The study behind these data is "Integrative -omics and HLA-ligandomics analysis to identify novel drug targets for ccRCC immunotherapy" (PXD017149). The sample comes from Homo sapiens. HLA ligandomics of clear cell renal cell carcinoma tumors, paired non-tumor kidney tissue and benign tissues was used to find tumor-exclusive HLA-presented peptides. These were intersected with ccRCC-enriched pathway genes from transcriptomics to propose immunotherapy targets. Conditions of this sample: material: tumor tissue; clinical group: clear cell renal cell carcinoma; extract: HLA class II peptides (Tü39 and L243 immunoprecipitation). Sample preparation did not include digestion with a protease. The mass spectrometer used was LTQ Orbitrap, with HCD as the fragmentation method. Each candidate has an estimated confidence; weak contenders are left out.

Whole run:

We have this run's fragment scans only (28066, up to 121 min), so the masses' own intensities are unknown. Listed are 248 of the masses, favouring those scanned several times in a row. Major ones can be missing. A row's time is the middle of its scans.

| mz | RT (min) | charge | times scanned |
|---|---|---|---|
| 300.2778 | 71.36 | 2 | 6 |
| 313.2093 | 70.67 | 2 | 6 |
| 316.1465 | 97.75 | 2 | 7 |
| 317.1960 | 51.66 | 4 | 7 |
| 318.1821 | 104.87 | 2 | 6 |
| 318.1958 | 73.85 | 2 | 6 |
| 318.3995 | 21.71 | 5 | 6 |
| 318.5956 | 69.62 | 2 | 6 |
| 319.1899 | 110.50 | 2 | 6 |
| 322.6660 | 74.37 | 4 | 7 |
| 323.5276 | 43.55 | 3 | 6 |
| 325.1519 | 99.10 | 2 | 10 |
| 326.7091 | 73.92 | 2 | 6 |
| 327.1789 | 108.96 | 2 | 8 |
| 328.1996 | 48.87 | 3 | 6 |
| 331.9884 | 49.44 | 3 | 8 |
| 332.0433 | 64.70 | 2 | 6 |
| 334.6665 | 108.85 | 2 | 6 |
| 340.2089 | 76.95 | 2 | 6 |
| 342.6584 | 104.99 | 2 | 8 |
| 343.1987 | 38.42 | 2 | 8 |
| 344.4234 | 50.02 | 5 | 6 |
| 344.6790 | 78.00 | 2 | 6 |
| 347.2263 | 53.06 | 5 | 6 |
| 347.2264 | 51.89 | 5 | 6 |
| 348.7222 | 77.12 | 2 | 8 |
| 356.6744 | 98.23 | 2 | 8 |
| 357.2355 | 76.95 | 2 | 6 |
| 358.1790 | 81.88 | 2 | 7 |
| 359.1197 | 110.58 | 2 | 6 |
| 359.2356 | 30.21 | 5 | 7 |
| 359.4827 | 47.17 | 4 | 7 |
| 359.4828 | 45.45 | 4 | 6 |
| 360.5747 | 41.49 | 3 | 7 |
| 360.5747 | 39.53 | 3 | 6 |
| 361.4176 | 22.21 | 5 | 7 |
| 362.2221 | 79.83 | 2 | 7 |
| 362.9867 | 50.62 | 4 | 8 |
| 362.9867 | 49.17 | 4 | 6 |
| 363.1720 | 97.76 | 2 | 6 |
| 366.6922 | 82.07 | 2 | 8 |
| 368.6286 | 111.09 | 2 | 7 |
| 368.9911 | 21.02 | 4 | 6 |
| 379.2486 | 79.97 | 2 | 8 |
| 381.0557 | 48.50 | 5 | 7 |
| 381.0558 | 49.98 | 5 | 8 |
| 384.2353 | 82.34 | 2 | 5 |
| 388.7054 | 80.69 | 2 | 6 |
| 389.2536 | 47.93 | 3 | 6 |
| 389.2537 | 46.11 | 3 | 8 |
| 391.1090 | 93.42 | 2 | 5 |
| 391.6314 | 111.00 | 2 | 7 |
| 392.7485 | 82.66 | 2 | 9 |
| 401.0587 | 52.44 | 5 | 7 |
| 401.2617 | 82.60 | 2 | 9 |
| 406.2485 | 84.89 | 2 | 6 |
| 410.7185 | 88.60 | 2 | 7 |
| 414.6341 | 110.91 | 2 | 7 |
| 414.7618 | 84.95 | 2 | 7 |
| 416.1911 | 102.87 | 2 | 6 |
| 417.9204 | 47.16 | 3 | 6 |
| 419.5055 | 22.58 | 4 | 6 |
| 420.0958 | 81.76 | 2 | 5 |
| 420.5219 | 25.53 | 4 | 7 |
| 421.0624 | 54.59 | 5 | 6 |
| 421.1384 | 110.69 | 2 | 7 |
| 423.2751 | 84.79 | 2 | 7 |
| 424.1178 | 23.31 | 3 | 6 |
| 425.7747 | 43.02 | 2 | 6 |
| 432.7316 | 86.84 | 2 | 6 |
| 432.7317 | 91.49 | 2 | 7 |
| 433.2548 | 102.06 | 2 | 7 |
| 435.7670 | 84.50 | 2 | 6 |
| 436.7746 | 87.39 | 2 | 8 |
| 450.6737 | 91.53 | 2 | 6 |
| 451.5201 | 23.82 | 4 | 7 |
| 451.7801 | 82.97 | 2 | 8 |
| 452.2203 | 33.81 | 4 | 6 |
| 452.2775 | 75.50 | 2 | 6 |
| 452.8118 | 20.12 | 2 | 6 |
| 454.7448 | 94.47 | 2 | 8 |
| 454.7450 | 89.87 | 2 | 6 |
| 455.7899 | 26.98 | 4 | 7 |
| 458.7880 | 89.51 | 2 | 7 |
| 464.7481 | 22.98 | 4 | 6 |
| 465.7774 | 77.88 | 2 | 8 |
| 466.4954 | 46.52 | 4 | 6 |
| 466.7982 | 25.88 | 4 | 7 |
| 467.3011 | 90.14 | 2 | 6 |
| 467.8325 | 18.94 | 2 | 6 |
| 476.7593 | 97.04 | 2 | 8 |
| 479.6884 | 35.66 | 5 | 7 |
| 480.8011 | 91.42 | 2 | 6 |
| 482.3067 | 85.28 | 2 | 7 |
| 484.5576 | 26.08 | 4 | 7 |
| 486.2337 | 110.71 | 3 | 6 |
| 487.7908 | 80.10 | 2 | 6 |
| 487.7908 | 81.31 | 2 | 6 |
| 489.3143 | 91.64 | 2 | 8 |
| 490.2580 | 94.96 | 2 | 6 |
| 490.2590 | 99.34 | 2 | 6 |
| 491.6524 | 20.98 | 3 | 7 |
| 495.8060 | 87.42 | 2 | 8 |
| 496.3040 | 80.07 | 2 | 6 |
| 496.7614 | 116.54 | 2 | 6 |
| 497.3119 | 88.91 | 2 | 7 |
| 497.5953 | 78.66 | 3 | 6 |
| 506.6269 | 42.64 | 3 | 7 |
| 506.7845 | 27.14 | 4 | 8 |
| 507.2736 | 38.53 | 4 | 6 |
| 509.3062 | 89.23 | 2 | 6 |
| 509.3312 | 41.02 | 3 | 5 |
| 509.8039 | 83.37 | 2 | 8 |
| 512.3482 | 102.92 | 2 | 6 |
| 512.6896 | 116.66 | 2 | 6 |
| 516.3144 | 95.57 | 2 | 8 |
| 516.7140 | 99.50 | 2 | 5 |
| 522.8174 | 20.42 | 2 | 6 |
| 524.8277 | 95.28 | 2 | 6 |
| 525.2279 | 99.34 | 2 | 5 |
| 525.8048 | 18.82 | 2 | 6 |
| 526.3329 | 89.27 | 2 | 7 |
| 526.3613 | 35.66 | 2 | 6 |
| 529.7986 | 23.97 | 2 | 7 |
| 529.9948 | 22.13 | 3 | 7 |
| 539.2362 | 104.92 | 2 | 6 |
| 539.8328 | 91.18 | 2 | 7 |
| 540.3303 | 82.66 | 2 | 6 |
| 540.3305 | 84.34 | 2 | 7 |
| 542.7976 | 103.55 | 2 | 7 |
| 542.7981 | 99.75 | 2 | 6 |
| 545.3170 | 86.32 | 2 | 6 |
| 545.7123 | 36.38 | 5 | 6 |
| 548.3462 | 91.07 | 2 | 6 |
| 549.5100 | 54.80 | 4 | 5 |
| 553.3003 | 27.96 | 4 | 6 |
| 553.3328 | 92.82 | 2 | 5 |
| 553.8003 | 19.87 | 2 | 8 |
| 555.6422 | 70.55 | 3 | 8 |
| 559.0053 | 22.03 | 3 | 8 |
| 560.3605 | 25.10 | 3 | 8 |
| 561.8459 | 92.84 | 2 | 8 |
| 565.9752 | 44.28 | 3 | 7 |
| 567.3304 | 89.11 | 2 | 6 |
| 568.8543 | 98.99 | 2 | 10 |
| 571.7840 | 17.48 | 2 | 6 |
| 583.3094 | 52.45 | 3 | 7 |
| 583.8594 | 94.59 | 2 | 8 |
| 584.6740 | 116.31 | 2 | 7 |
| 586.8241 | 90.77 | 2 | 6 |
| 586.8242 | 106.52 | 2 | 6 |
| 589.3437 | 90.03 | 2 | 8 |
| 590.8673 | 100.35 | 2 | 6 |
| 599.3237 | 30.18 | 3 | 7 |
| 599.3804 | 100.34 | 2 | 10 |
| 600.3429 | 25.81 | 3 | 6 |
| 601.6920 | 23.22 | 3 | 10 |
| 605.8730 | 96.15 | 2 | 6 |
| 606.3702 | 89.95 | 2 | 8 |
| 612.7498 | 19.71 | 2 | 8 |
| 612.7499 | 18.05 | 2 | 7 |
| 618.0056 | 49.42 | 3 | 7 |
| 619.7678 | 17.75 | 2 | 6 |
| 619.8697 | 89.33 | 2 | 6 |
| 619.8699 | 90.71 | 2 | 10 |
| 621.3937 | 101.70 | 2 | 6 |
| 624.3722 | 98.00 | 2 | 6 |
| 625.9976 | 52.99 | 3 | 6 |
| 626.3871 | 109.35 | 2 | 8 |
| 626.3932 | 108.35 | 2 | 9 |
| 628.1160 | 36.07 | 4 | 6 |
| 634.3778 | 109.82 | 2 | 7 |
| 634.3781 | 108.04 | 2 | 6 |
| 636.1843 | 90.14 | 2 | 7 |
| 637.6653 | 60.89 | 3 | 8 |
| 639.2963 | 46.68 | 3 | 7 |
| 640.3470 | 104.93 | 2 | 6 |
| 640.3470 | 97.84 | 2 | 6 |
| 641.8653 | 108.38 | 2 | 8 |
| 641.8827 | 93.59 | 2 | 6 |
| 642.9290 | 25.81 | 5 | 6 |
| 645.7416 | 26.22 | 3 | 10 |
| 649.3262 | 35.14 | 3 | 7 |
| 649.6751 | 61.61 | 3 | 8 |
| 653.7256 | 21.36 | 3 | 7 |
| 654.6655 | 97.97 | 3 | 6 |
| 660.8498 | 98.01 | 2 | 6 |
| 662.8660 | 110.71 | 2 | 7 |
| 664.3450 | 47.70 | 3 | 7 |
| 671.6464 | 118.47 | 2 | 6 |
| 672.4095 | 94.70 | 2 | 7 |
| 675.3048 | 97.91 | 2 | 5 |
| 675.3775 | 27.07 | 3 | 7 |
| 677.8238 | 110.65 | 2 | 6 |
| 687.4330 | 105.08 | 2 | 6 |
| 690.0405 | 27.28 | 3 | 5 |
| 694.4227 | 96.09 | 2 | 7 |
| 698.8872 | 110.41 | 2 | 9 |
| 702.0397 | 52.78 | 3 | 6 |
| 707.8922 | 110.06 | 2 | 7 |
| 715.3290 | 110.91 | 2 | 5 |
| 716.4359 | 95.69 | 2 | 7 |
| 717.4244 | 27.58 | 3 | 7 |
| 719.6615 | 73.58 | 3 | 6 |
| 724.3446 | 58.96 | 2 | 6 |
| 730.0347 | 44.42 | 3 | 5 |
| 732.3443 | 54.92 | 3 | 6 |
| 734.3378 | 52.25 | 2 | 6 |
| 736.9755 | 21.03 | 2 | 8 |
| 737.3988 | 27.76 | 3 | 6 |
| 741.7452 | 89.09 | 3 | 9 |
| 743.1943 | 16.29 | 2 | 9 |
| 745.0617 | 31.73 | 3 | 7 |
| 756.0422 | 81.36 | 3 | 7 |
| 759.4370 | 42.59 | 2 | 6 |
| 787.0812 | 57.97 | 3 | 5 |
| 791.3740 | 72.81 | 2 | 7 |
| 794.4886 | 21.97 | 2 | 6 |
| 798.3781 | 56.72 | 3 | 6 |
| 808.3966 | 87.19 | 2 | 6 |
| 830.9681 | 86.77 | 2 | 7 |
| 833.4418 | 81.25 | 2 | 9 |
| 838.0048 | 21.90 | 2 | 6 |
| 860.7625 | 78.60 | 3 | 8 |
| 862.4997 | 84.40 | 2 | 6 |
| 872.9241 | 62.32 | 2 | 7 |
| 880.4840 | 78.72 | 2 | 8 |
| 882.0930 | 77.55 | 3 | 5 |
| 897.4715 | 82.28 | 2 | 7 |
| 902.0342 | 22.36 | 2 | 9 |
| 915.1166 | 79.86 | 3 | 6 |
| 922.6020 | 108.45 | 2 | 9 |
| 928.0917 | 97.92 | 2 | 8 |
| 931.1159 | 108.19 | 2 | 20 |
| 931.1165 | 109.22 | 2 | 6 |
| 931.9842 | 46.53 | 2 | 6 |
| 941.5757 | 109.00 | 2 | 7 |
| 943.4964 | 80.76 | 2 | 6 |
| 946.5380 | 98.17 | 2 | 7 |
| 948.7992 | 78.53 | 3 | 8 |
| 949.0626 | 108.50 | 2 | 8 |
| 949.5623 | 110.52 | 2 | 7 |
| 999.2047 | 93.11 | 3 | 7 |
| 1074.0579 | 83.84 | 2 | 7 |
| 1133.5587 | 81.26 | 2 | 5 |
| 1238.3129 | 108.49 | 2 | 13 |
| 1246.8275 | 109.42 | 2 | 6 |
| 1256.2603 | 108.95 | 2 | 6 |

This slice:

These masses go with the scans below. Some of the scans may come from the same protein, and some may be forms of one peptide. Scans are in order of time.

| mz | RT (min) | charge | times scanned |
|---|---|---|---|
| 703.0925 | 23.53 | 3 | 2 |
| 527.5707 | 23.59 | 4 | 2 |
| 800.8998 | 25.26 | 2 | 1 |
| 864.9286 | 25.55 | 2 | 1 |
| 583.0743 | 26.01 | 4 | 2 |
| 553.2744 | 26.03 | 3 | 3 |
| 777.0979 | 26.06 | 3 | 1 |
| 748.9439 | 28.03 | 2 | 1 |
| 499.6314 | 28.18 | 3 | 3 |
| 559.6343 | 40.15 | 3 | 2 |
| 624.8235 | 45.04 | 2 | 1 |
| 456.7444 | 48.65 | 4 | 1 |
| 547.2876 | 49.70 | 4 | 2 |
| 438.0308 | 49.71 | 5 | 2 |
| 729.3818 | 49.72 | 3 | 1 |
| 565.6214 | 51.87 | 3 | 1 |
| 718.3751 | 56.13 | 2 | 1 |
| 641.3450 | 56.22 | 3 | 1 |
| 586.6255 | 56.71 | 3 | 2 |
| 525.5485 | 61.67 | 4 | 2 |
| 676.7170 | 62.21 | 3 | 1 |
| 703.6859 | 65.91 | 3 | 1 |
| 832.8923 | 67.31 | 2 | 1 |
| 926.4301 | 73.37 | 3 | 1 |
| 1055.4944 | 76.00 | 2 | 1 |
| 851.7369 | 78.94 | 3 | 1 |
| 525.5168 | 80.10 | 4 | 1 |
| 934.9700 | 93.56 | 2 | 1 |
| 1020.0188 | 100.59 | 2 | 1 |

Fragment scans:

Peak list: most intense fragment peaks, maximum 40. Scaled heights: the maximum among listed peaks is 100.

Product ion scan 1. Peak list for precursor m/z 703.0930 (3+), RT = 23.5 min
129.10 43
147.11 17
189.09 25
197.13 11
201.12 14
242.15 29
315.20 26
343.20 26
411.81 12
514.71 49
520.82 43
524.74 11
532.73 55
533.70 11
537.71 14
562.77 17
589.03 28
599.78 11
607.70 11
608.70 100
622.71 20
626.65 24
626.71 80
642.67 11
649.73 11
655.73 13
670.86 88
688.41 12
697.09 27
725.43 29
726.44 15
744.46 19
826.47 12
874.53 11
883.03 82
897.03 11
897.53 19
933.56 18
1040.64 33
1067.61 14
Candidate: AAVTPGKKAAATPAKKTVTPAK, probability 90%
From: Nucleolin (NCL, P19338)
Ion assignments:
883.03,y18++
129.10,y1-H2O
520.82,y10++
1040.64,y10
242.15,b3
697.09,prec-H2O+++
315.20,y3
343.20,b4
622.71,y19+++
744.46,y7
897.53,b19++ isotope
933.56,y19++
147.11,y1
726.44,y7-H2O
201.12,y2-NH3
1067.61,b12
655.73,y20+++
897.03,b19++

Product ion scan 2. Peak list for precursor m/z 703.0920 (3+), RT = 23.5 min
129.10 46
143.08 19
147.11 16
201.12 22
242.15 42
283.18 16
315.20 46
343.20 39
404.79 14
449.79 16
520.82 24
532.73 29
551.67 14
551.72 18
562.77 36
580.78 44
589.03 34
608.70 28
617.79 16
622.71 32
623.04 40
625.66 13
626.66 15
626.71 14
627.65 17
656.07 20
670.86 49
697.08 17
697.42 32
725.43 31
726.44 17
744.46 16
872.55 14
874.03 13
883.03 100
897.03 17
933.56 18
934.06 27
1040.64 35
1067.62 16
The same precursor as scan 1 and at about the same time. Recurring here: that scan's y1, y3, y7, y10, y10++, y18++, y19++ and y19+++.
Candidate: AAVTPGKKAAATPAKKTVTPAK, probability 90%
From: Nucleolin (NCL, P19338)
Ion assignments:
883.03,y18++
129.10,y1-H2O
315.20,y3
242.15,b3
623.04,y19+++ isotope
343.20,b4
1040.64,y10
622.71,y19+++
697.42,prec-NH3+++
934.06,y19++ isotope
520.82,y10++
201.12,y2-NH3
143.08,b2
933.56,y19++
897.03,b19++
697.08,prec-H2O+++
1067.62,b12
283.18,int(PGK)
744.46,y7
147.11,y1
872.55,y8
874.03,y18-H2O++

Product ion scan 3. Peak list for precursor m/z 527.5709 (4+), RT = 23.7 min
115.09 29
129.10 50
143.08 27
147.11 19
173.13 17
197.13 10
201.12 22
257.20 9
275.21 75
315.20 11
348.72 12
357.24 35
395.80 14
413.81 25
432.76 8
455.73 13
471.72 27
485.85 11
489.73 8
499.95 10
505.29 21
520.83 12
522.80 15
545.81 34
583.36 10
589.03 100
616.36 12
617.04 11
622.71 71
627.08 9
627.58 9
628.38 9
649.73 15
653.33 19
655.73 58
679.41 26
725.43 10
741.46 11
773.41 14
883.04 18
Same neutral mass as scan 2, in a different charge state and at about the same time. Recurring here: that scan's b2, y1, y3, y10++, y18++ and y19+++.
Candidate: AAVTPGKKAAATPAKKTVTPAK, probability 90%
From: Nucleolin (NCL, P19338)
Ion assignments:
589.03,y18+++
622.71,y19+++
655.73,y20+++
129.10,y1-H2O
115.09,a2
143.08,b2
679.41,y21+++
201.12,y2-NH3
147.11,y1
883.04,y18++
520.83,y10++
616.36,y6
315.20,y3
257.20,int(KK)

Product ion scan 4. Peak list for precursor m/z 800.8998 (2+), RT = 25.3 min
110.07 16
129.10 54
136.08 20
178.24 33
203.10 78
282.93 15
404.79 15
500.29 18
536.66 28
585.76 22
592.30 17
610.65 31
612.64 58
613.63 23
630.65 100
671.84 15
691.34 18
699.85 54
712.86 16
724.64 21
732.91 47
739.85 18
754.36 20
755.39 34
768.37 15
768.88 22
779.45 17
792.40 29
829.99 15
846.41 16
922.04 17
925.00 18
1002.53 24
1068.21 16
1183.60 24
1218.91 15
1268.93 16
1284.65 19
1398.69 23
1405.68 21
Candidate: KSVTCHVKHYTNPS, probability 90%
From: Immunoglobulin heavy constant alpha 1 (IGHA1, P01876)
Ion assignments:
203.10,y2
699.85,b12++
755.39,b7
1183.60,b10
1002.53,b9-H2O
1398.69,b12
136.08,imm(Y)
1284.65,b11
691.34,b12-NH3++
739.85,b13-NH3++
592.30,b10++
110.07,imm(H)
846.41,y7

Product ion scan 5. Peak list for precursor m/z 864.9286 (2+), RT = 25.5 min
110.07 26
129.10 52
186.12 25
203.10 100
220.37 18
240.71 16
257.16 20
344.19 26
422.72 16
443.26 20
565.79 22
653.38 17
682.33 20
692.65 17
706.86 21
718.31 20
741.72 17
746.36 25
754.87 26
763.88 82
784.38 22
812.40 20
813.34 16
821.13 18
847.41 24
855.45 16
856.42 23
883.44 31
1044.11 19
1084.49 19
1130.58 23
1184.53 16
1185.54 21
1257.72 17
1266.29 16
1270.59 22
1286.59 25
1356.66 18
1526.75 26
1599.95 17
Compared with scan 4, the neutral mass is about 128.06 Da heavier. Recurring here: scan 4's y2. Moved by the same mass, divided by the ion's charge: scan 4's b7 to 883.44 (b9 here), b12 to 1526.75 (b14 here), b12++ to 763.88 (b14++ here).
Candidate: AGKSVTCHVKHYTNPS, probability 99%
From: Immunoglobulin heavy constant alpha 1 (IGHA1, P01876)
Ion assignments:
203.10,y2
763.88,b14++
883.44,b9
344.19,b4
1526.75,b14
110.07,imm(H)
754.87,b14-H2O++
1286.59,y11
186.12,int(GK)
1130.58,b11-H2O
856.42,prec-NH3++
565.79,b11-H2O++
784.38,b8
1185.54,y10
706.86,b13++
443.26,b5
812.40,b15++
718.31,y6
257.16,b3
855.45,a9

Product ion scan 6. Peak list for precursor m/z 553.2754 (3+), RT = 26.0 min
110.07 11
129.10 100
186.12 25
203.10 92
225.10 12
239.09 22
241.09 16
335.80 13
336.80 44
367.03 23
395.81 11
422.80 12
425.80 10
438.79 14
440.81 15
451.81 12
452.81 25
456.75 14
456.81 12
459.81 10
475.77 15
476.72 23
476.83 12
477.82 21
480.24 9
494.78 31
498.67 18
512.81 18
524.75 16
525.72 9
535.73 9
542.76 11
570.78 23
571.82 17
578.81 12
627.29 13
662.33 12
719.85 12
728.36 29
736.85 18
Against scan 5, the neutral mass is about 71.04 Da lighter. The peaks in common include scan 5's y2. Moved by the same mass, divided by the ion's charge: scan 5's b3 to 186.12 (b2 here), b14++ to 728.36 (b13++ here).
Candidate: GKSVTCHVKHYTNPS, probability 60%; else none of these, probability 40%
From: Immunoglobulin heavy constant alpha 1 (IGHA1, P01876), if the peptide is right
Ion assignments:
203.10,y2
728.36,b13++
186.12,b2
736.85,y13++
719.85,b13-NH3++
662.33,b12-H2O++
110.07,imm(H)

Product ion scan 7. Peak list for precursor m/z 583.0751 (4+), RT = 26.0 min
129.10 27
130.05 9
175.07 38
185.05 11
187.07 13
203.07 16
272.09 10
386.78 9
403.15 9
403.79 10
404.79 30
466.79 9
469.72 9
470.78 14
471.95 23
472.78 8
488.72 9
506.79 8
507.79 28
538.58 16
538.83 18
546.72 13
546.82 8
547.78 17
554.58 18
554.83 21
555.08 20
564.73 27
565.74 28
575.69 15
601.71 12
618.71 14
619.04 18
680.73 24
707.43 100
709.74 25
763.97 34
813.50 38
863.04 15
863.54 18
Candidate: DSSGEEVVIPQKKGKKAAATSAK, probability 90%
From: Nucleolin (NCL, P19338)
Ion assignments:
707.43,y14++
813.50,y16++
175.07,a2
763.97,y15++
129.10,y1-H2O
709.74,y21+++
680.73,y20+++
471.95,y14+++
863.54,y17++ isotope
619.04,y18+++ isotope
203.07,b2
575.69,y17+++
863.04,y17++
618.71,y18+++
187.07,int(GE)
185.05,b2-H2O
272.09,b3-H2O
403.15,int(SGEE)

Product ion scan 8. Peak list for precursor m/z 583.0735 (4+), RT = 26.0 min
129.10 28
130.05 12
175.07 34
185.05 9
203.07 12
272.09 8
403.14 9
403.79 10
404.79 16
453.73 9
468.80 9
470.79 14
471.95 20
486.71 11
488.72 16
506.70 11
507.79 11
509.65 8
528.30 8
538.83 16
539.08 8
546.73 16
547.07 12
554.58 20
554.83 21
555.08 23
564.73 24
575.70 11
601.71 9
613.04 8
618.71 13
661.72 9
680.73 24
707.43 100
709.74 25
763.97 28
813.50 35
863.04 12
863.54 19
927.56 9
The same precursor as scan 7 and at about the same time. The peaks in common include that scan's y14+++, y15++, y16++, y17++, y17+++, y18+++, y20+++ and y21+++.
Candidate: DSSGEEVVIPQKKGKKAAATSAK, probability 90%
From: Nucleolin (NCL, P19338)
Ion assignments:
707.43,y14++
813.50,y16++
175.07,a2
129.10,y1-H2O
763.97,y15++
709.74,y21+++
680.73,y20+++
471.95,y14+++
863.54,y17++ isotope
618.71,y18+++
203.07,b2
863.04,y17++
575.70,y17+++
185.05,b2-H2O
661.72,y19+++
403.14,int(SGEE)
927.56,y18++
272.09,b3-H2O
509.65,y15+++

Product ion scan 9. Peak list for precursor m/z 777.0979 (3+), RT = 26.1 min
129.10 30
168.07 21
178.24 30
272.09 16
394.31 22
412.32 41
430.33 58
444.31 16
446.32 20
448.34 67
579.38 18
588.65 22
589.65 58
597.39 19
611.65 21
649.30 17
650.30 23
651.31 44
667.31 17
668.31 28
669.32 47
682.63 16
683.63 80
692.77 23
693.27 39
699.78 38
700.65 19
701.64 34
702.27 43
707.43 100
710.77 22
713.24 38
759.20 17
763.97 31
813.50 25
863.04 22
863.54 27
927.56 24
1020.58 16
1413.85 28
Same neutral mass as scan 7, at another charge and at about the same time. Shared peaks include that scan's y14++, y15++, y16++ and y17++.
Candidate: DSSGEEVVIPQKKGKKAAATSAK, probability 90%
From: Nucleolin (NCL, P19338)
Ion assignments:
707.43,y14++
763.97,y15++
129.10,y1-H2O
1413.85,y14
863.54,y17++ isotope
813.50,y16++
927.56,y18++
863.04,y17++
272.09,b3-H2O
1020.58,y20++

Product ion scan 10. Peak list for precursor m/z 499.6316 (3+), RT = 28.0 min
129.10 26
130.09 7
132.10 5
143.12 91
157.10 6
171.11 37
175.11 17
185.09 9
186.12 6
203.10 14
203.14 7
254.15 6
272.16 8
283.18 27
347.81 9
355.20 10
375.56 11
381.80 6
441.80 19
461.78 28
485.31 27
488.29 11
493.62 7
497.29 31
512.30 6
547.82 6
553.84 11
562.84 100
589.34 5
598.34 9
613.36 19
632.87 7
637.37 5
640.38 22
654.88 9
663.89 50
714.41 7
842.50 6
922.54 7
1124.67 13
Candidate: AVTTPGKKGATPGKAL, probability 99%
From: Nucleolin (NCL, P19338)
Ion assignments:
562.84,y12++
143.12,a2
663.89,y14++
171.11,b2
283.18,int(PGK)
485.31,y5
613.36,y13++
175.11,int(TT-CO)
203.10,int(TT)
1124.67,y12
553.84,y12-H2O++
355.20,b4-H2O
185.09,int(TT-H2O)
654.88,y14-H2O++
272.16,b3
493.62,prec-H2O+++
714.41,y8
203.14,y2
254.15,b3-H2O
842.50,y9
186.12,int(GK)
637.37,b7-H2O
132.10,y1

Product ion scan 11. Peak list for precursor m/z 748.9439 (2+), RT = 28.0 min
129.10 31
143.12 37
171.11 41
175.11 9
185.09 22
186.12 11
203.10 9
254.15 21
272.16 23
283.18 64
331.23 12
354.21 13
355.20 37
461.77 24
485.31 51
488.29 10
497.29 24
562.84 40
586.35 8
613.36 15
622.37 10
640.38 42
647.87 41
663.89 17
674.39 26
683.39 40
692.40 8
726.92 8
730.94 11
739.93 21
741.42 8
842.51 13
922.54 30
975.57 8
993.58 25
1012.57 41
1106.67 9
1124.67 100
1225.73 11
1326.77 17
The same neutral mass as scan 10, at another charge and at about the same time. The peaks in common include that scan's b2, b3, y5, y9, y12, y12++, y13++ and y14++.
Candidate: AVTTPGKKGATPGKAL, probability 99%
From: Nucleolin (NCL, P19338)
Ion assignments:
1124.67,y12
283.18,int(PGK)
485.31,y5
171.11,b2
647.87,b14++
1012.57,b11
562.84,y12++
683.39,b15++
355.20,b4-H2O
143.12,a2
674.39,b15-H2O++
272.16,b3
185.09,int(TT-H2O)
739.93,prec-H2O++
254.15,b3-H2O
1326.77,y14
663.89,y14++
613.36,y13++
842.51,y9
354.21,int(PGKA)
331.23,y3
186.12,int(GK)
1225.73,y13
175.11,int(TT-CO)
1106.67,y12-H2O
203.10,int(TT)
586.35,y6

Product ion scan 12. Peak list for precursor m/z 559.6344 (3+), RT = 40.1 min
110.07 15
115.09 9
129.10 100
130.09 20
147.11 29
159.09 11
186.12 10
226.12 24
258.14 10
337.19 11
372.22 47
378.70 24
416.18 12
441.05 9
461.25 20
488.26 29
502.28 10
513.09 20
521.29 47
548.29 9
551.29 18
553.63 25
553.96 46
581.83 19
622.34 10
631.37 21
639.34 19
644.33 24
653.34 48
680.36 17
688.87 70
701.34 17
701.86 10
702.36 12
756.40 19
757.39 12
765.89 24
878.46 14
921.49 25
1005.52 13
Candidate: DGKDVLRHPTWPQK, probability 99%
From: Collagen alpha-1(XVIII) chain (COL18A1, P39060)
Ion assignments:
129.10,y1-H2O
688.87,y11++
653.34,b11++
372.22,y3
521.29,y13+++
553.96,prec-NH3+++
147.11,y1
553.63,prec-H2O+++
921.49,b8
765.89,b13++
644.33,b11-H2O++
378.70,y6++
226.12,int(PQ)
631.37,y10++
461.25,b8++
130.09,y1-NH3
581.83,y9++
756.40,y6
551.29,b10-H2O++
680.36,y11-NH3++
110.07,imm(H)
416.18,b4
159.09,imm(W)
186.12,int(GK)
701.86,b12++
258.14,y2-NH3
502.28,y12+++

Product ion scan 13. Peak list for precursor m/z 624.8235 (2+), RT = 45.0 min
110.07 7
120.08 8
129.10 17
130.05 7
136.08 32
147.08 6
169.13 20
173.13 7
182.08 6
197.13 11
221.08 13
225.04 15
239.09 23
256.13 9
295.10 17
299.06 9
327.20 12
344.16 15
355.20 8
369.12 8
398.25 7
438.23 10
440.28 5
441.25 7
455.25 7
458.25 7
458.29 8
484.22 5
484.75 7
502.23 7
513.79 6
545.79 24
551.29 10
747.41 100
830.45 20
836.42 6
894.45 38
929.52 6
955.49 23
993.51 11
Candidate: TGPVM[+15.9949]PVRNVY, probability 98%
From: Large ribosomal subunit protein eL13 (RPL13, P26373)
Ion assignments:
747.41,y6
894.45,y7
136.08,imm(Y)
545.79,y9++
169.13,int(PV-CO)
830.45,y7-CH4SO
344.16,int(PVM[+15.9949])
327.20,a4
993.51,y8
197.13,int(PV)
551.29,y4
438.23,b5-CH4SO
256.13,b3
355.20,b4
484.75,b9++
502.23,b5
182.08,y1
929.52,y8-CH4SO
513.79,y9-CH4SO++
484.22,b5-H2O

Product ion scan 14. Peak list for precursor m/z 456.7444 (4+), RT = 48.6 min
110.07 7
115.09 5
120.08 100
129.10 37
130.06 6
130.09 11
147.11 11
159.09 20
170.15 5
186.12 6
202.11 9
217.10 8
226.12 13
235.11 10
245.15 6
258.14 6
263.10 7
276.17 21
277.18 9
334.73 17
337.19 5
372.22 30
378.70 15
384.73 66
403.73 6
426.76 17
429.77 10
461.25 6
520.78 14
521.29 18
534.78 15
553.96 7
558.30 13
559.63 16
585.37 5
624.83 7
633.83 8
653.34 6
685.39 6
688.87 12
Relative to scan 12, this peptide measures about 147.07 Da heavier. Shared peaks include that scan's y1, y3, y6++, y11++ and y13+++. Shifted by that mass, divided by the ion's charge: scan 12's b8++ to 534.78 (b9++ here).
Candidate: FDGKDVLRHPTWPQK, probability 99%
From: Collagen alpha-1(XVIII) chain (COL18A1, P39060)
Ion assignments:
120.08,imm(F)
129.10,y1-H2O
372.22,y3
159.09,imm(W)
521.29,y13+++
559.63,y14+++
534.78,b9++
378.70,y6++
226.12,int(PQ)
558.30,y4
688.87,y11++
147.11,y1
130.09,y1-NH3
235.11,a2
633.83,b11++
110.07,imm(H)
263.10,b2
624.83,b11-H2O++
186.12,int(GK)
258.14,y2-NH3

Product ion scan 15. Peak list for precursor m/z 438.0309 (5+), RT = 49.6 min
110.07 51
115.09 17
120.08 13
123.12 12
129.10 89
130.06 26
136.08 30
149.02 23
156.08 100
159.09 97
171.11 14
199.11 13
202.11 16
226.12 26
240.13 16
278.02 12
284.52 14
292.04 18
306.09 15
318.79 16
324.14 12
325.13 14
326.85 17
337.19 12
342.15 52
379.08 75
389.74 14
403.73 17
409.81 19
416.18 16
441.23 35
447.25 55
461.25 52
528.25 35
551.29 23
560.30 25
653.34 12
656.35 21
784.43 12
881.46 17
Relative to scan 12, this peptide measures about 509.24 Da heavier. Recurring here: scan 12's b4, b8++ and b11++. Moved by the same mass: that scan's y1 to 656.35 (y5 here), y3 to 881.46 (y7 here).
Candidate: DGKDVLRHPTWPQKSVWH, probability 99%
From: Collagen alpha-1(XVIII) chain (COL18A1, P39060)
Ion assignments:
156.08,y1
159.09,imm(W)
461.25,b8++
342.15,y2
110.07,imm(H)
528.25,y4
226.12,int(PQ)
560.30,b10++
551.29,b10-H2O++
656.35,y5
881.46,y7
416.18,b4
171.11,int(PT-CO)
199.11,int(PT)
653.34,b11++
324.14,y2-H2O
784.43,b7

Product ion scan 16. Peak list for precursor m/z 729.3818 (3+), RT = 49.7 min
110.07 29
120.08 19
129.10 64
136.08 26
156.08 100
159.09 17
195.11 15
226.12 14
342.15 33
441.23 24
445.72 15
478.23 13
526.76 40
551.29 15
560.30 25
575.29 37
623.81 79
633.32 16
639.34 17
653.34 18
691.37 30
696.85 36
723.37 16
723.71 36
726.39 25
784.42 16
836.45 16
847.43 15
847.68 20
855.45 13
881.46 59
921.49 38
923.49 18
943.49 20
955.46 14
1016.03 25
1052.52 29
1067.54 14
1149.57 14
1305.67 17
The same neutral mass as scan 15, at another charge and at about the same time. Recurring here: scan 15's b7, b10++, b11++, y1, y2 and y7.
Candidate: DGKDVLRHPTWPQKSVWH, probability 99%
From: Collagen alpha-1(XVIII) chain (COL18A1, P39060)
Ion assignments:
156.08,y1
881.46,y7
921.49,b8
723.71,prec-NH3+++
342.15,y2
110.07,imm(H)
560.30,b10++
726.39,int(PQKSVW)
1016.03,b17++
943.49,y15++
653.34,b11++
1305.67,b11
159.09,imm(W)
784.42,b7
723.37,prec-H2O+++
633.32,y10++
836.45,y13++
551.29,b10-H2O++
226.12,int(PQ)
1067.54,y8

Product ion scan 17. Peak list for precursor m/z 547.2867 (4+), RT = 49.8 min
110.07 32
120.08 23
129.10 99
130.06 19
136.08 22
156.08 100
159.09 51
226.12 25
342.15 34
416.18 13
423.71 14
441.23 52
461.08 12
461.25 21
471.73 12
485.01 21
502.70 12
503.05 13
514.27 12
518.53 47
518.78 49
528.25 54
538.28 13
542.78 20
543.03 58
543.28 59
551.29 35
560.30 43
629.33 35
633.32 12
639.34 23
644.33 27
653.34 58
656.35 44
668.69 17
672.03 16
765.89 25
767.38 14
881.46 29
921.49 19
Same neutral mass as scan 15, at another charge and at about the same time. Recurring here: scan 15's b8++, b10++, b11++, y1, y2, y4, y5 and y7.
Candidate: DGKDVLRHPTWPQKSVWH, probability 99%
From: Collagen alpha-1(XVIII) chain (COL18A1, P39060)
Ion assignments:
156.08,y1
543.28,prec-NH3++++ isotope
543.03,prec-NH3++++
653.34,b11++
528.25,y4
159.09,imm(W)
518.78,y17++++ isotope
518.53,y17++++
656.35,y5
560.30,b10++
629.33,y15+++
551.29,b10-H2O++
342.15,y2
110.07,imm(H)
881.46,y7
644.33,b11-H2O++
226.12,int(PQ)
765.89,b13++
461.25,b8++
542.78,prec-H2O++++
921.49,b8
672.03,y16+++
767.38,y6-NH3
416.18,b4
633.32,y10++

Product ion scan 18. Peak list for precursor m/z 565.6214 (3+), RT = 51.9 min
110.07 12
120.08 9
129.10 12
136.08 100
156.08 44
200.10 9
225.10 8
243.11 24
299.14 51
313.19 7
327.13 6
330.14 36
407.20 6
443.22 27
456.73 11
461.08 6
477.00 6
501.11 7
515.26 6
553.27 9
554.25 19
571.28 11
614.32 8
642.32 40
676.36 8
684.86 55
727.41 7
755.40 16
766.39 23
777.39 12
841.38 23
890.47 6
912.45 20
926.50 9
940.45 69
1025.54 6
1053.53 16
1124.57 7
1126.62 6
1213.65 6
Candidate: YYGTREAVIAQISSH, probability 99%
From: Disintegrin and metalloproteinase domain-containing protein 10 (ADAM10, O14672)
Ion assignments:
136.08,imm(Y)
940.45,b8
684.86,y13++
299.14,a2
156.08,y1
642.32,y6
330.14,y3
443.22,y4
243.11,y2
841.38,b7
766.39,y14++
912.45,a8
554.25,y5-NH3
755.40,y7
1053.53,b9
110.07,imm(H)
571.28,y5
200.10,int(AQ)
553.27,y5-H2O
225.10,y2-H2O
676.36,y13-NH3++
1124.57,b10
313.19,int(IAQ)
1025.54,a9
327.13,b2

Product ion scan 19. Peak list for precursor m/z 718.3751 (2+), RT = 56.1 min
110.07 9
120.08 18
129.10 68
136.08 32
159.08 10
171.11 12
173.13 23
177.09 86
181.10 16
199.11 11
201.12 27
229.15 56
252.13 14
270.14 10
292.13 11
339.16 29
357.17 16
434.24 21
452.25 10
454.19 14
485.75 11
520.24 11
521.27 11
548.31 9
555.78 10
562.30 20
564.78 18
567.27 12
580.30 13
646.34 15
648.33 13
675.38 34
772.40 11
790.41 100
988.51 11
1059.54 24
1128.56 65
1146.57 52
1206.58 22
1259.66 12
Candidate: AAKYQLDPTASISA, probability 99%
From: Non-selective voltage-gated ion channel VDAC2 (VDAC2, P45880)
Ion assignments:
790.41,b7
177.09,y2
1128.56,b11-H2O
1146.57,b11
675.38,b6
136.08,imm(Y)
201.12,int(SI)
1059.54,b10
173.13,int(SI-CO)
434.24,b4
562.30,b5
564.78,b11-H2O++
357.17,int(QLD)
181.10,int(PT-H2O)
646.34,y7
252.13,int(PTA-H2O)
171.11,int(PT-CO)
1259.66,b12
485.75,b9-H2O++
292.13,int(YQ)
520.24,int(YQLD)
988.51,b9
199.11,int(PT)
521.27,b10-H2O++
772.40,b7-H2O
270.14,int(PTA)
159.08,y2-H2O

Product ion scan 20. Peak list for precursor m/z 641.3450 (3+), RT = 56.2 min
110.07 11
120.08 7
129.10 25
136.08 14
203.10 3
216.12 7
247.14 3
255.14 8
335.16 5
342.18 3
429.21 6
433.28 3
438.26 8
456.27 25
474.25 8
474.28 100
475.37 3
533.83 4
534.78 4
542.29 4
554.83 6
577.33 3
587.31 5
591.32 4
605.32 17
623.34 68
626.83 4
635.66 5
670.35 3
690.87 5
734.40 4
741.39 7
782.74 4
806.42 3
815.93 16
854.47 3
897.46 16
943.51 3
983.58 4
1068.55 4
Candidate: KYYGTREAVIAQISSHV, probability 99%
From: Disintegrin and metalloproteinase domain-containing protein 10 (ADAM10, O14672)
Ion assignments:
815.93,y15++
897.46,y16++
136.08,imm(Y)
110.07,imm(H)
255.14,y2
741.39,y7
429.21,y4
690.87,b12++
635.66,prec-NH3+++
534.78,b9++
542.29,y5
626.83,b11++
1068.55,b9
734.40,y14++
591.32,b10++
854.47,y8
342.18,y3
670.35,y6

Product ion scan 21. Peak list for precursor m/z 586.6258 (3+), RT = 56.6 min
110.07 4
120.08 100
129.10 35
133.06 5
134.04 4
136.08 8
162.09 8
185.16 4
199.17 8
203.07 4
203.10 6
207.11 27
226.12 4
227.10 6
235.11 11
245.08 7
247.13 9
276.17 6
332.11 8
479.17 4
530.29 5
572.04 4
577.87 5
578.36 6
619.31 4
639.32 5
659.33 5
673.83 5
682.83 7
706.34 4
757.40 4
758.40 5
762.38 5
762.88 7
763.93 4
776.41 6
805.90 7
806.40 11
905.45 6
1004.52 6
Candidate: FSDEFKVETSNKVLD, probability 99%
From: Disintegrin and metalloproteinase domain-containing protein 10 (ADAM10, O14672)
Ion assignments:
120.08,imm(F)
207.11,a2
806.40,y14++ isotope
235.11,b2
247.13,y2
332.11,int(SDE)
762.88,y13++ isotope
805.90,y14++
245.08,int(DE)
905.45,y8
276.17,int(FK)
1004.52,y9
776.41,y7
762.38,y13++
758.40,y7-H2O
134.04,y1
479.17,b4
203.07,int(SD)

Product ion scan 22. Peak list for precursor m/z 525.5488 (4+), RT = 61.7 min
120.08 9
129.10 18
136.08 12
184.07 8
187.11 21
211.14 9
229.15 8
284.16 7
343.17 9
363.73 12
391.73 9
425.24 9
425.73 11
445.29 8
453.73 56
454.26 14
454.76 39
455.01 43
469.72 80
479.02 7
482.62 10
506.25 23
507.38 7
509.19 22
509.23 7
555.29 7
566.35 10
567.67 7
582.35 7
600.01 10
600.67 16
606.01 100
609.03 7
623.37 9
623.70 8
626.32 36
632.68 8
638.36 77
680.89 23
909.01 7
Candidate: [+42.0106]-ALKRIHKELNDLARDPPA, probability 98%
From: Ubiquitin-conjugating enzyme E2 D2 (UBE2D2, P62837)
Ion assignments:
606.01,b15+++
638.36,b16+++
626.32,y6
680.89,b11++
187.11,y2
454.26,b11+++
566.35,b9++
623.37,b10++
343.17,int(ARD)
445.29,b7++
567.67,b14+++
284.16,y3
555.29,y5

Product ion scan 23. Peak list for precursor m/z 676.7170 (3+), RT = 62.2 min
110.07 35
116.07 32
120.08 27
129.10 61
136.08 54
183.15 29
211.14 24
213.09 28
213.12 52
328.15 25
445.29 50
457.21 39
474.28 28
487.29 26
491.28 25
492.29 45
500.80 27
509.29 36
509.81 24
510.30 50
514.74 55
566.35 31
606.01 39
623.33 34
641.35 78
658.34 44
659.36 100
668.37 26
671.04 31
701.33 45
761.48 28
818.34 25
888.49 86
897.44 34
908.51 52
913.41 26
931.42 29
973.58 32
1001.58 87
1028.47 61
Against scan 22, this peptide measures about 71.04 Da lighter. Shared peaks include that scan's b7++ and b9++. Moved by the same mass: scan 22's y2 to 116.07 (y1 here), y3 to 213.12 (y2 here).
Candidate: [+42.0106]-ALKRIHKELNDLARDPP, probability 98%
From: Ubiquitin-conjugating enzyme E2 D2 (UBE2D2, P62837)
Ion assignments:
908.51,b15++
213.12,y2
445.29,b7++
110.07,imm(H)
897.44,y8
116.07,y1
566.35,b9++
671.04,prec-NH3+++
761.48,b6
500.80,b8-H2O++
668.37,y6
328.15,y3
509.81,b8++
Likely also present: LPSFRVSTLPLESHHPDP [z=3] - b2 211.14, y7 818.34, b8 888.49, y8 931.42, b9 1001.58, y9 1028.47

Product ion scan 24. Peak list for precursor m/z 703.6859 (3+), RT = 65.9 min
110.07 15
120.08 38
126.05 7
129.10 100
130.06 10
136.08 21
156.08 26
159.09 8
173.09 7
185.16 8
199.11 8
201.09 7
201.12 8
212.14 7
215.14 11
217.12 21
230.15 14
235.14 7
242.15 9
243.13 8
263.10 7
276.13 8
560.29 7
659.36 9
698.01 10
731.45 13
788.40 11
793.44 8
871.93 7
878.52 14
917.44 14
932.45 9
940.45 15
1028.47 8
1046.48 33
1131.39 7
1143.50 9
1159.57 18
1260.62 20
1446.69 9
Candidate: TKGTFQWTIEEEVRFTH, probability 99%
From: Macrophage mannose receptor 1 (MRC1, P22897)
Ion assignments:
120.08,imm(F)
1046.48,y8
156.08,y1
1260.62,y10
1159.57,y9
940.45,y15++
110.07,imm(H)
917.44,y7
230.15,b2
788.40,y6
215.14,int(TI)
698.01,prec-NH3+++
659.36,y5
932.45,b8-H2O
1446.69,y11
159.09,imm(W)
276.13,int(FQ)
1028.47,y8-H2O
243.13,int(IE)
212.14,b2-H2O
560.29,y4

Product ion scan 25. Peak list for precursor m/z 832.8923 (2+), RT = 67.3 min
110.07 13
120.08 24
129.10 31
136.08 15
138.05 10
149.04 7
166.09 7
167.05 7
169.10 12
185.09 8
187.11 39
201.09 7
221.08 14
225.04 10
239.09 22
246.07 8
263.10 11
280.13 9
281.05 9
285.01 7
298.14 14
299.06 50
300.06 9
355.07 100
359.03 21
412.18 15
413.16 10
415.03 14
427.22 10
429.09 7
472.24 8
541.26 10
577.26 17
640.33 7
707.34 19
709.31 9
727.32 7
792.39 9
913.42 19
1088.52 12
Candidate: AEGSVTSVGSVNPAENF, probability 90%
From: X-ray repair cross-complementing protein 5 (XRCC5, P13010)
Ion assignments:
120.08,imm(F)
577.26,y5
1088.52,b12
263.10,y2-NH3
280.13,y2
166.09,y1
201.09,b2

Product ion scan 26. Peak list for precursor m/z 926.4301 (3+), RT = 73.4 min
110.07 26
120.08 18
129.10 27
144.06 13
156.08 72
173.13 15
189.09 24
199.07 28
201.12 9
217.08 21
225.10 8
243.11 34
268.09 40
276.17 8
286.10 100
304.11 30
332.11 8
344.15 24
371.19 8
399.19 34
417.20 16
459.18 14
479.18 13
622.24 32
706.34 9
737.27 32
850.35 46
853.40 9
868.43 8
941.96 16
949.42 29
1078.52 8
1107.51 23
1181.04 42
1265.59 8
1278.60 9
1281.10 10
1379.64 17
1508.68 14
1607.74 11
Candidate: DTSLFSDEFKVETSNKVLDYDTSH, probability 99%
From: Disintegrin and metalloproteinase domain-containing protein 10 (ADAM10, O14672)
Ion assignments:
286.10,b3-H2O
156.08,y1
850.35,y7
1181.04,y20++
243.11,y2
399.19,b4-H2O
737.27,y6
622.24,y5
304.11,b3
949.42,y8
199.07,b2-H2O
110.07,imm(H)
344.15,y3
189.09,a2
1107.51,y19++
217.08,b2
120.08,imm(F)
1379.64,y12
941.96,y16++
417.20,b4
173.13,int(SL-CO)
459.18,y4
1508.68,y13
479.18,int(FSDE)
1607.74,y14
1281.10,y22++
201.12,int(SL)
332.11,int(SDE)
1078.52,b19++
225.10,y2-H2O
868.43,y15++
276.17,int(FK)

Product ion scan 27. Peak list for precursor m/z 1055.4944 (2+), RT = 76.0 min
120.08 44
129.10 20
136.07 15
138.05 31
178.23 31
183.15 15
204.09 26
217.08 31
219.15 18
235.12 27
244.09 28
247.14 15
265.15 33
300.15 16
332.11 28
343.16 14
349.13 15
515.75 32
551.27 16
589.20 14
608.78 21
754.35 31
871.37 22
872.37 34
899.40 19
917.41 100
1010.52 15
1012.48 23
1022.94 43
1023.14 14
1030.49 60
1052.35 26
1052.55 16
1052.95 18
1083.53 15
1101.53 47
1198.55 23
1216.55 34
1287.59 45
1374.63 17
Candidate: HPINEYYIADASEDQVFV, probability 99%
From: Sortilin-related receptor (SORL1, Q92673)
Ion assignments:
917.41,b7
1030.49,b8
1101.53,b9
1287.59,b11
120.08,imm(F)
1216.55,b10
265.15,y2
754.35,b6
217.08,int(SE)
244.09,int(NE)
332.11,int(SED)
235.12,b2
1198.55,b10-H2O
1012.48,b8-H2O
608.78,b10++
899.40,b7-H2O
1374.63,b12
300.15,int(IAD)
551.27,b9++
136.07,imm(Y)
1083.53,b9-H2O
247.14,y2-H2O
343.16,int(DQV)

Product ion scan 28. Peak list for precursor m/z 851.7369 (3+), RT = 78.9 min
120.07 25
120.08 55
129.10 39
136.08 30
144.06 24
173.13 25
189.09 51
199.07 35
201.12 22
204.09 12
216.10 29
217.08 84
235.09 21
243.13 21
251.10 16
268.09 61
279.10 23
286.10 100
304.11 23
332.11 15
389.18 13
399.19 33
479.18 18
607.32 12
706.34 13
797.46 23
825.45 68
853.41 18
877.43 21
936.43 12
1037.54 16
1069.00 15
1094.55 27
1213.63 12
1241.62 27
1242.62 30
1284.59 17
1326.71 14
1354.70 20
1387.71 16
Against scan 26, the neutral mass is about 224.08 Da lighter. Recurring here: that scan's b2 and b3. Shifted by that mass, divided by the ion's charge: that scan's y13 to 1284.59 (y11 here), y20++ to 1069.00 (y18++ here).
Candidate: DTSLFSDEFKVETSNKVLDYDT, probability 90%
From: Disintegrin and metalloproteinase domain-containing protein 10 (ADAM10, O14672)
Ion assignments:
286.10,b3-H2O
217.08,b2
120.08,imm(F)
189.09,a2
199.07,b2-H2O
399.19,b4-H2O
136.08,imm(Y)
173.13,int(SL-CO)
120.07,y1
304.11,b3
279.10,int(DY)
201.12,int(SL)
235.09,y2
479.18,int(FSDE)
1284.59,y11
251.10,int(DY-CO)
332.11,int(SDE)
1069.00,y18++
Likely also present: TNVPRASVPDGFLSEL [z=2] - b2 216.10, b8 825.45, y8 877.43, b10 1037.54, b11 1094.55, b12 1241.62, b13 1354.70, y13 1387.71

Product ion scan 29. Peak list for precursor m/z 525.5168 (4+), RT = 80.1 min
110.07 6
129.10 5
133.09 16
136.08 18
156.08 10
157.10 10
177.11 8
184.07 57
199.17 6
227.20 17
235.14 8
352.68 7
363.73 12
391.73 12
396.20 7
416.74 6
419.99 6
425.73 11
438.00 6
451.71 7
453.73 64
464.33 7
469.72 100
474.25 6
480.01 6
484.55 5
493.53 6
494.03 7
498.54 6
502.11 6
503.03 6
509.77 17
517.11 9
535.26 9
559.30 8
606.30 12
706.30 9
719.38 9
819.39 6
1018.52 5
Candidate: SPDDKYIYVADILAHEIH, probability 99%
From: Serum paraoxonase/arylesterase 2 (PON2, Q15165)
Ion assignments:
136.08,imm(Y)
509.77,y9++
606.30,y5
156.08,y1
157.10,a2
706.30,b6
535.26,y4
719.38,y6
559.30,y10++
819.39,b7
110.07,imm(H)
416.74,y7++
474.25,y8++
1018.52,y9

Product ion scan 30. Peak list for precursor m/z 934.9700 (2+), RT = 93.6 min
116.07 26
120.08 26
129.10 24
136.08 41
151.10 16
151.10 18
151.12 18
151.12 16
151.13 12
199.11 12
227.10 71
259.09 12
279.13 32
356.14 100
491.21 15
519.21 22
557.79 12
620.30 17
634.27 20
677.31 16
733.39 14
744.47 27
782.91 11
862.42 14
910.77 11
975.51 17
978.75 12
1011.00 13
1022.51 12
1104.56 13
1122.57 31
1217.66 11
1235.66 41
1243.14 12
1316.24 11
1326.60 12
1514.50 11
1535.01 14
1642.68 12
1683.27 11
Candidate: EGGTFKLELFLPEEYP, probability 99%
From: Ubiquitin-conjugating enzyme E2 N (UBE2N, P61088)
Ion assignments:
356.14,int(PEE)
1235.66,b11
136.08,imm(Y)
279.13,y2
1122.57,b10
116.07,y1
120.08,imm(F)
519.21,y4-H2O
634.27,y5
975.51,b9
620.30,b6
733.39,b7
862.42,b8
1104.56,b10-H2O
1217.66,b11-H2O

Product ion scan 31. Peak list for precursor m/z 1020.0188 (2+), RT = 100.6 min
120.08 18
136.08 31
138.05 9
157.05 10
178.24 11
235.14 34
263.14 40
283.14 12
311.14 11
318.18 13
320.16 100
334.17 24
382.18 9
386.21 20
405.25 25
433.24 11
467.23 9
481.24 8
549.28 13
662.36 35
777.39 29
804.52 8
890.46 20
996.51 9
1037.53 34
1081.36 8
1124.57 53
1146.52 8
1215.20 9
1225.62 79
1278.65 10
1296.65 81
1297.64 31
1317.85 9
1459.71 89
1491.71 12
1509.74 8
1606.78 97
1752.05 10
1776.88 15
Candidate: VYGIFYATSFLDLYRNP, probability 99%
From: Sortilin-related receptor (SORL1, Q92673)
Ion assignments:
320.16,b3
1606.78,y13
1459.71,y12
1296.65,y11
1225.62,y10
1124.57,y9
263.14,b2
662.36,y5
1037.53,y8
235.14,a2
136.08,imm(Y)
777.39,y6
405.25,a4
334.17,int(YGI)
890.46,y7
386.21,y3
120.08,imm(F)
1776.88,y15
549.28,y4
318.18,int(GIF)
283.14,int(FY-CO)
311.14,int(FY)
433.24,b4
1278.65,y11-H2O
382.18,int(FYA)
481.24,int(YGIF)

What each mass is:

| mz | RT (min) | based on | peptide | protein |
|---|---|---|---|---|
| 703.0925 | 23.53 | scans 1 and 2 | AAVTPGKKAAATPAKKTVTPAK | NCL |
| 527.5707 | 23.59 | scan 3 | AAVTPGKKAAATPAKKTVTPAK | NCL |
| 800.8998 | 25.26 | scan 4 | KSVTCHVKHYTNPS | IGHA1 |
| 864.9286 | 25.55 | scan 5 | AGKSVTCHVKHYTNPS | IGHA1 |
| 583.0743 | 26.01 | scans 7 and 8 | DSSGEEVVIPQKKGKKAAATSAK | NCL |
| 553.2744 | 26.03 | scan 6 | GKSVTCHVKHYTNPS (uncertain) | IGHA1, if the peptide is right |
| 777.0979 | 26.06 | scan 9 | DSSGEEVVIPQKKGKKAAATSAK | NCL |
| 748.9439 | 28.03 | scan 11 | AVTTPGKKGATPGKAL | NCL |
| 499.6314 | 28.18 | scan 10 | AVTTPGKKGATPGKAL | NCL |
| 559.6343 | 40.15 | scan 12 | DGKDVLRHPTWPQK | COL18A1 |
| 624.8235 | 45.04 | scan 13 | TGPVM[+15.9949]PVRNVY | RPL13 |
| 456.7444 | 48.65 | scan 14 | FDGKDVLRHPTWPQK | COL18A1 |
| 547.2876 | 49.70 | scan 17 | DGKDVLRHPTWPQKSVWH | COL18A1 |
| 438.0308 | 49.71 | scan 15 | DGKDVLRHPTWPQKSVWH | COL18A1 |
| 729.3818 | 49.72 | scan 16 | DGKDVLRHPTWPQKSVWH | COL18A1 |
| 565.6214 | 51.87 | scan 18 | YYGTREAVIAQISSH | ADAM10 |
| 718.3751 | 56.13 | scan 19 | AAKYQLDPTASISA | VDAC2 |
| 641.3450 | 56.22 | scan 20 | KYYGTREAVIAQISSHV | ADAM10 |
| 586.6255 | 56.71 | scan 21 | FSDEFKVETSNKVLD | ADAM10 |
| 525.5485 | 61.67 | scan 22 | [+42.0106]-ALKRIHKELNDLARDPPA | UBE2D2 |
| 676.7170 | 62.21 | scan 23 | [+42.0106]-ALKRIHKELNDLARDPP | UBE2D2 |
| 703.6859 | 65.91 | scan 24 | TKGTFQWTIEEEVRFTH | MRC1 |
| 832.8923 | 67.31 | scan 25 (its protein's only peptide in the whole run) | AEGSVTSVGSVNPAENF | XRCC5 (rests on one peptide) |
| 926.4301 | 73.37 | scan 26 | DTSLFSDEFKVETSNKVLDYDTSH | ADAM10 |
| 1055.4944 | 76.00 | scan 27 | HPINEYYIADASEDQVFV | SORL1 |
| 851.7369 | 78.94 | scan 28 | DTSLFSDEFKVETSNKVLDYDT | ADAM10 |
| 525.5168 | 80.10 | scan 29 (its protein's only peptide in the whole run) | SPDDKYIYVADILAHEIH | PON2 (rests on one peptide) |
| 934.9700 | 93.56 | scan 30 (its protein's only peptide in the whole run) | EGGTFKLELFLPEEYP | UBE2N (rests on one peptide) |
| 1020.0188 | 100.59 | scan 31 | VYGIFYATSFLDLYRNP | SORL1 |

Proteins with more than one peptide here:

- Scans 1, 2, 3, 7, 8, 9, 10 and 11: 3 peptides of Nucleolin (NCL, P19338). These scans cover residues 40-62 and 81-118 of its 710 residues.
- Scans 4 and 5: 2 peptides of Immunoglobulin heavy constant alpha 1 (IGHA1, P01876). These scans cover residues 79-94 of its 398 residues. Scan 6 may belong here too.
- Scans 12, 14, 15, 16 and 17: 3 peptides of Collagen alpha-1(XVIII) chain (COL18A1, P39060). These scans cover residues 1674-1692 of its 1754 residues.
- Scans 18, 20, 21, 26 and 28: 5 peptides of Disintegrin and metalloproteinase domain-containing protein 10 (ADAM10, O14672). These scans cover residues 78-101 and 234-250 of its 748 residues.
- Scans 22 and 23: 2 peptides of Ubiquitin-conjugating enzyme E2 D2 (UBE2D2, P62837). These scans cover residues 2-19 of its 147 residues.
- Scans 27 and 31: 2 peptides of Sortilin-related receptor (SORL1, Q92673). These scans cover residues 344-361 and 1869-1885 of its 2214 residues.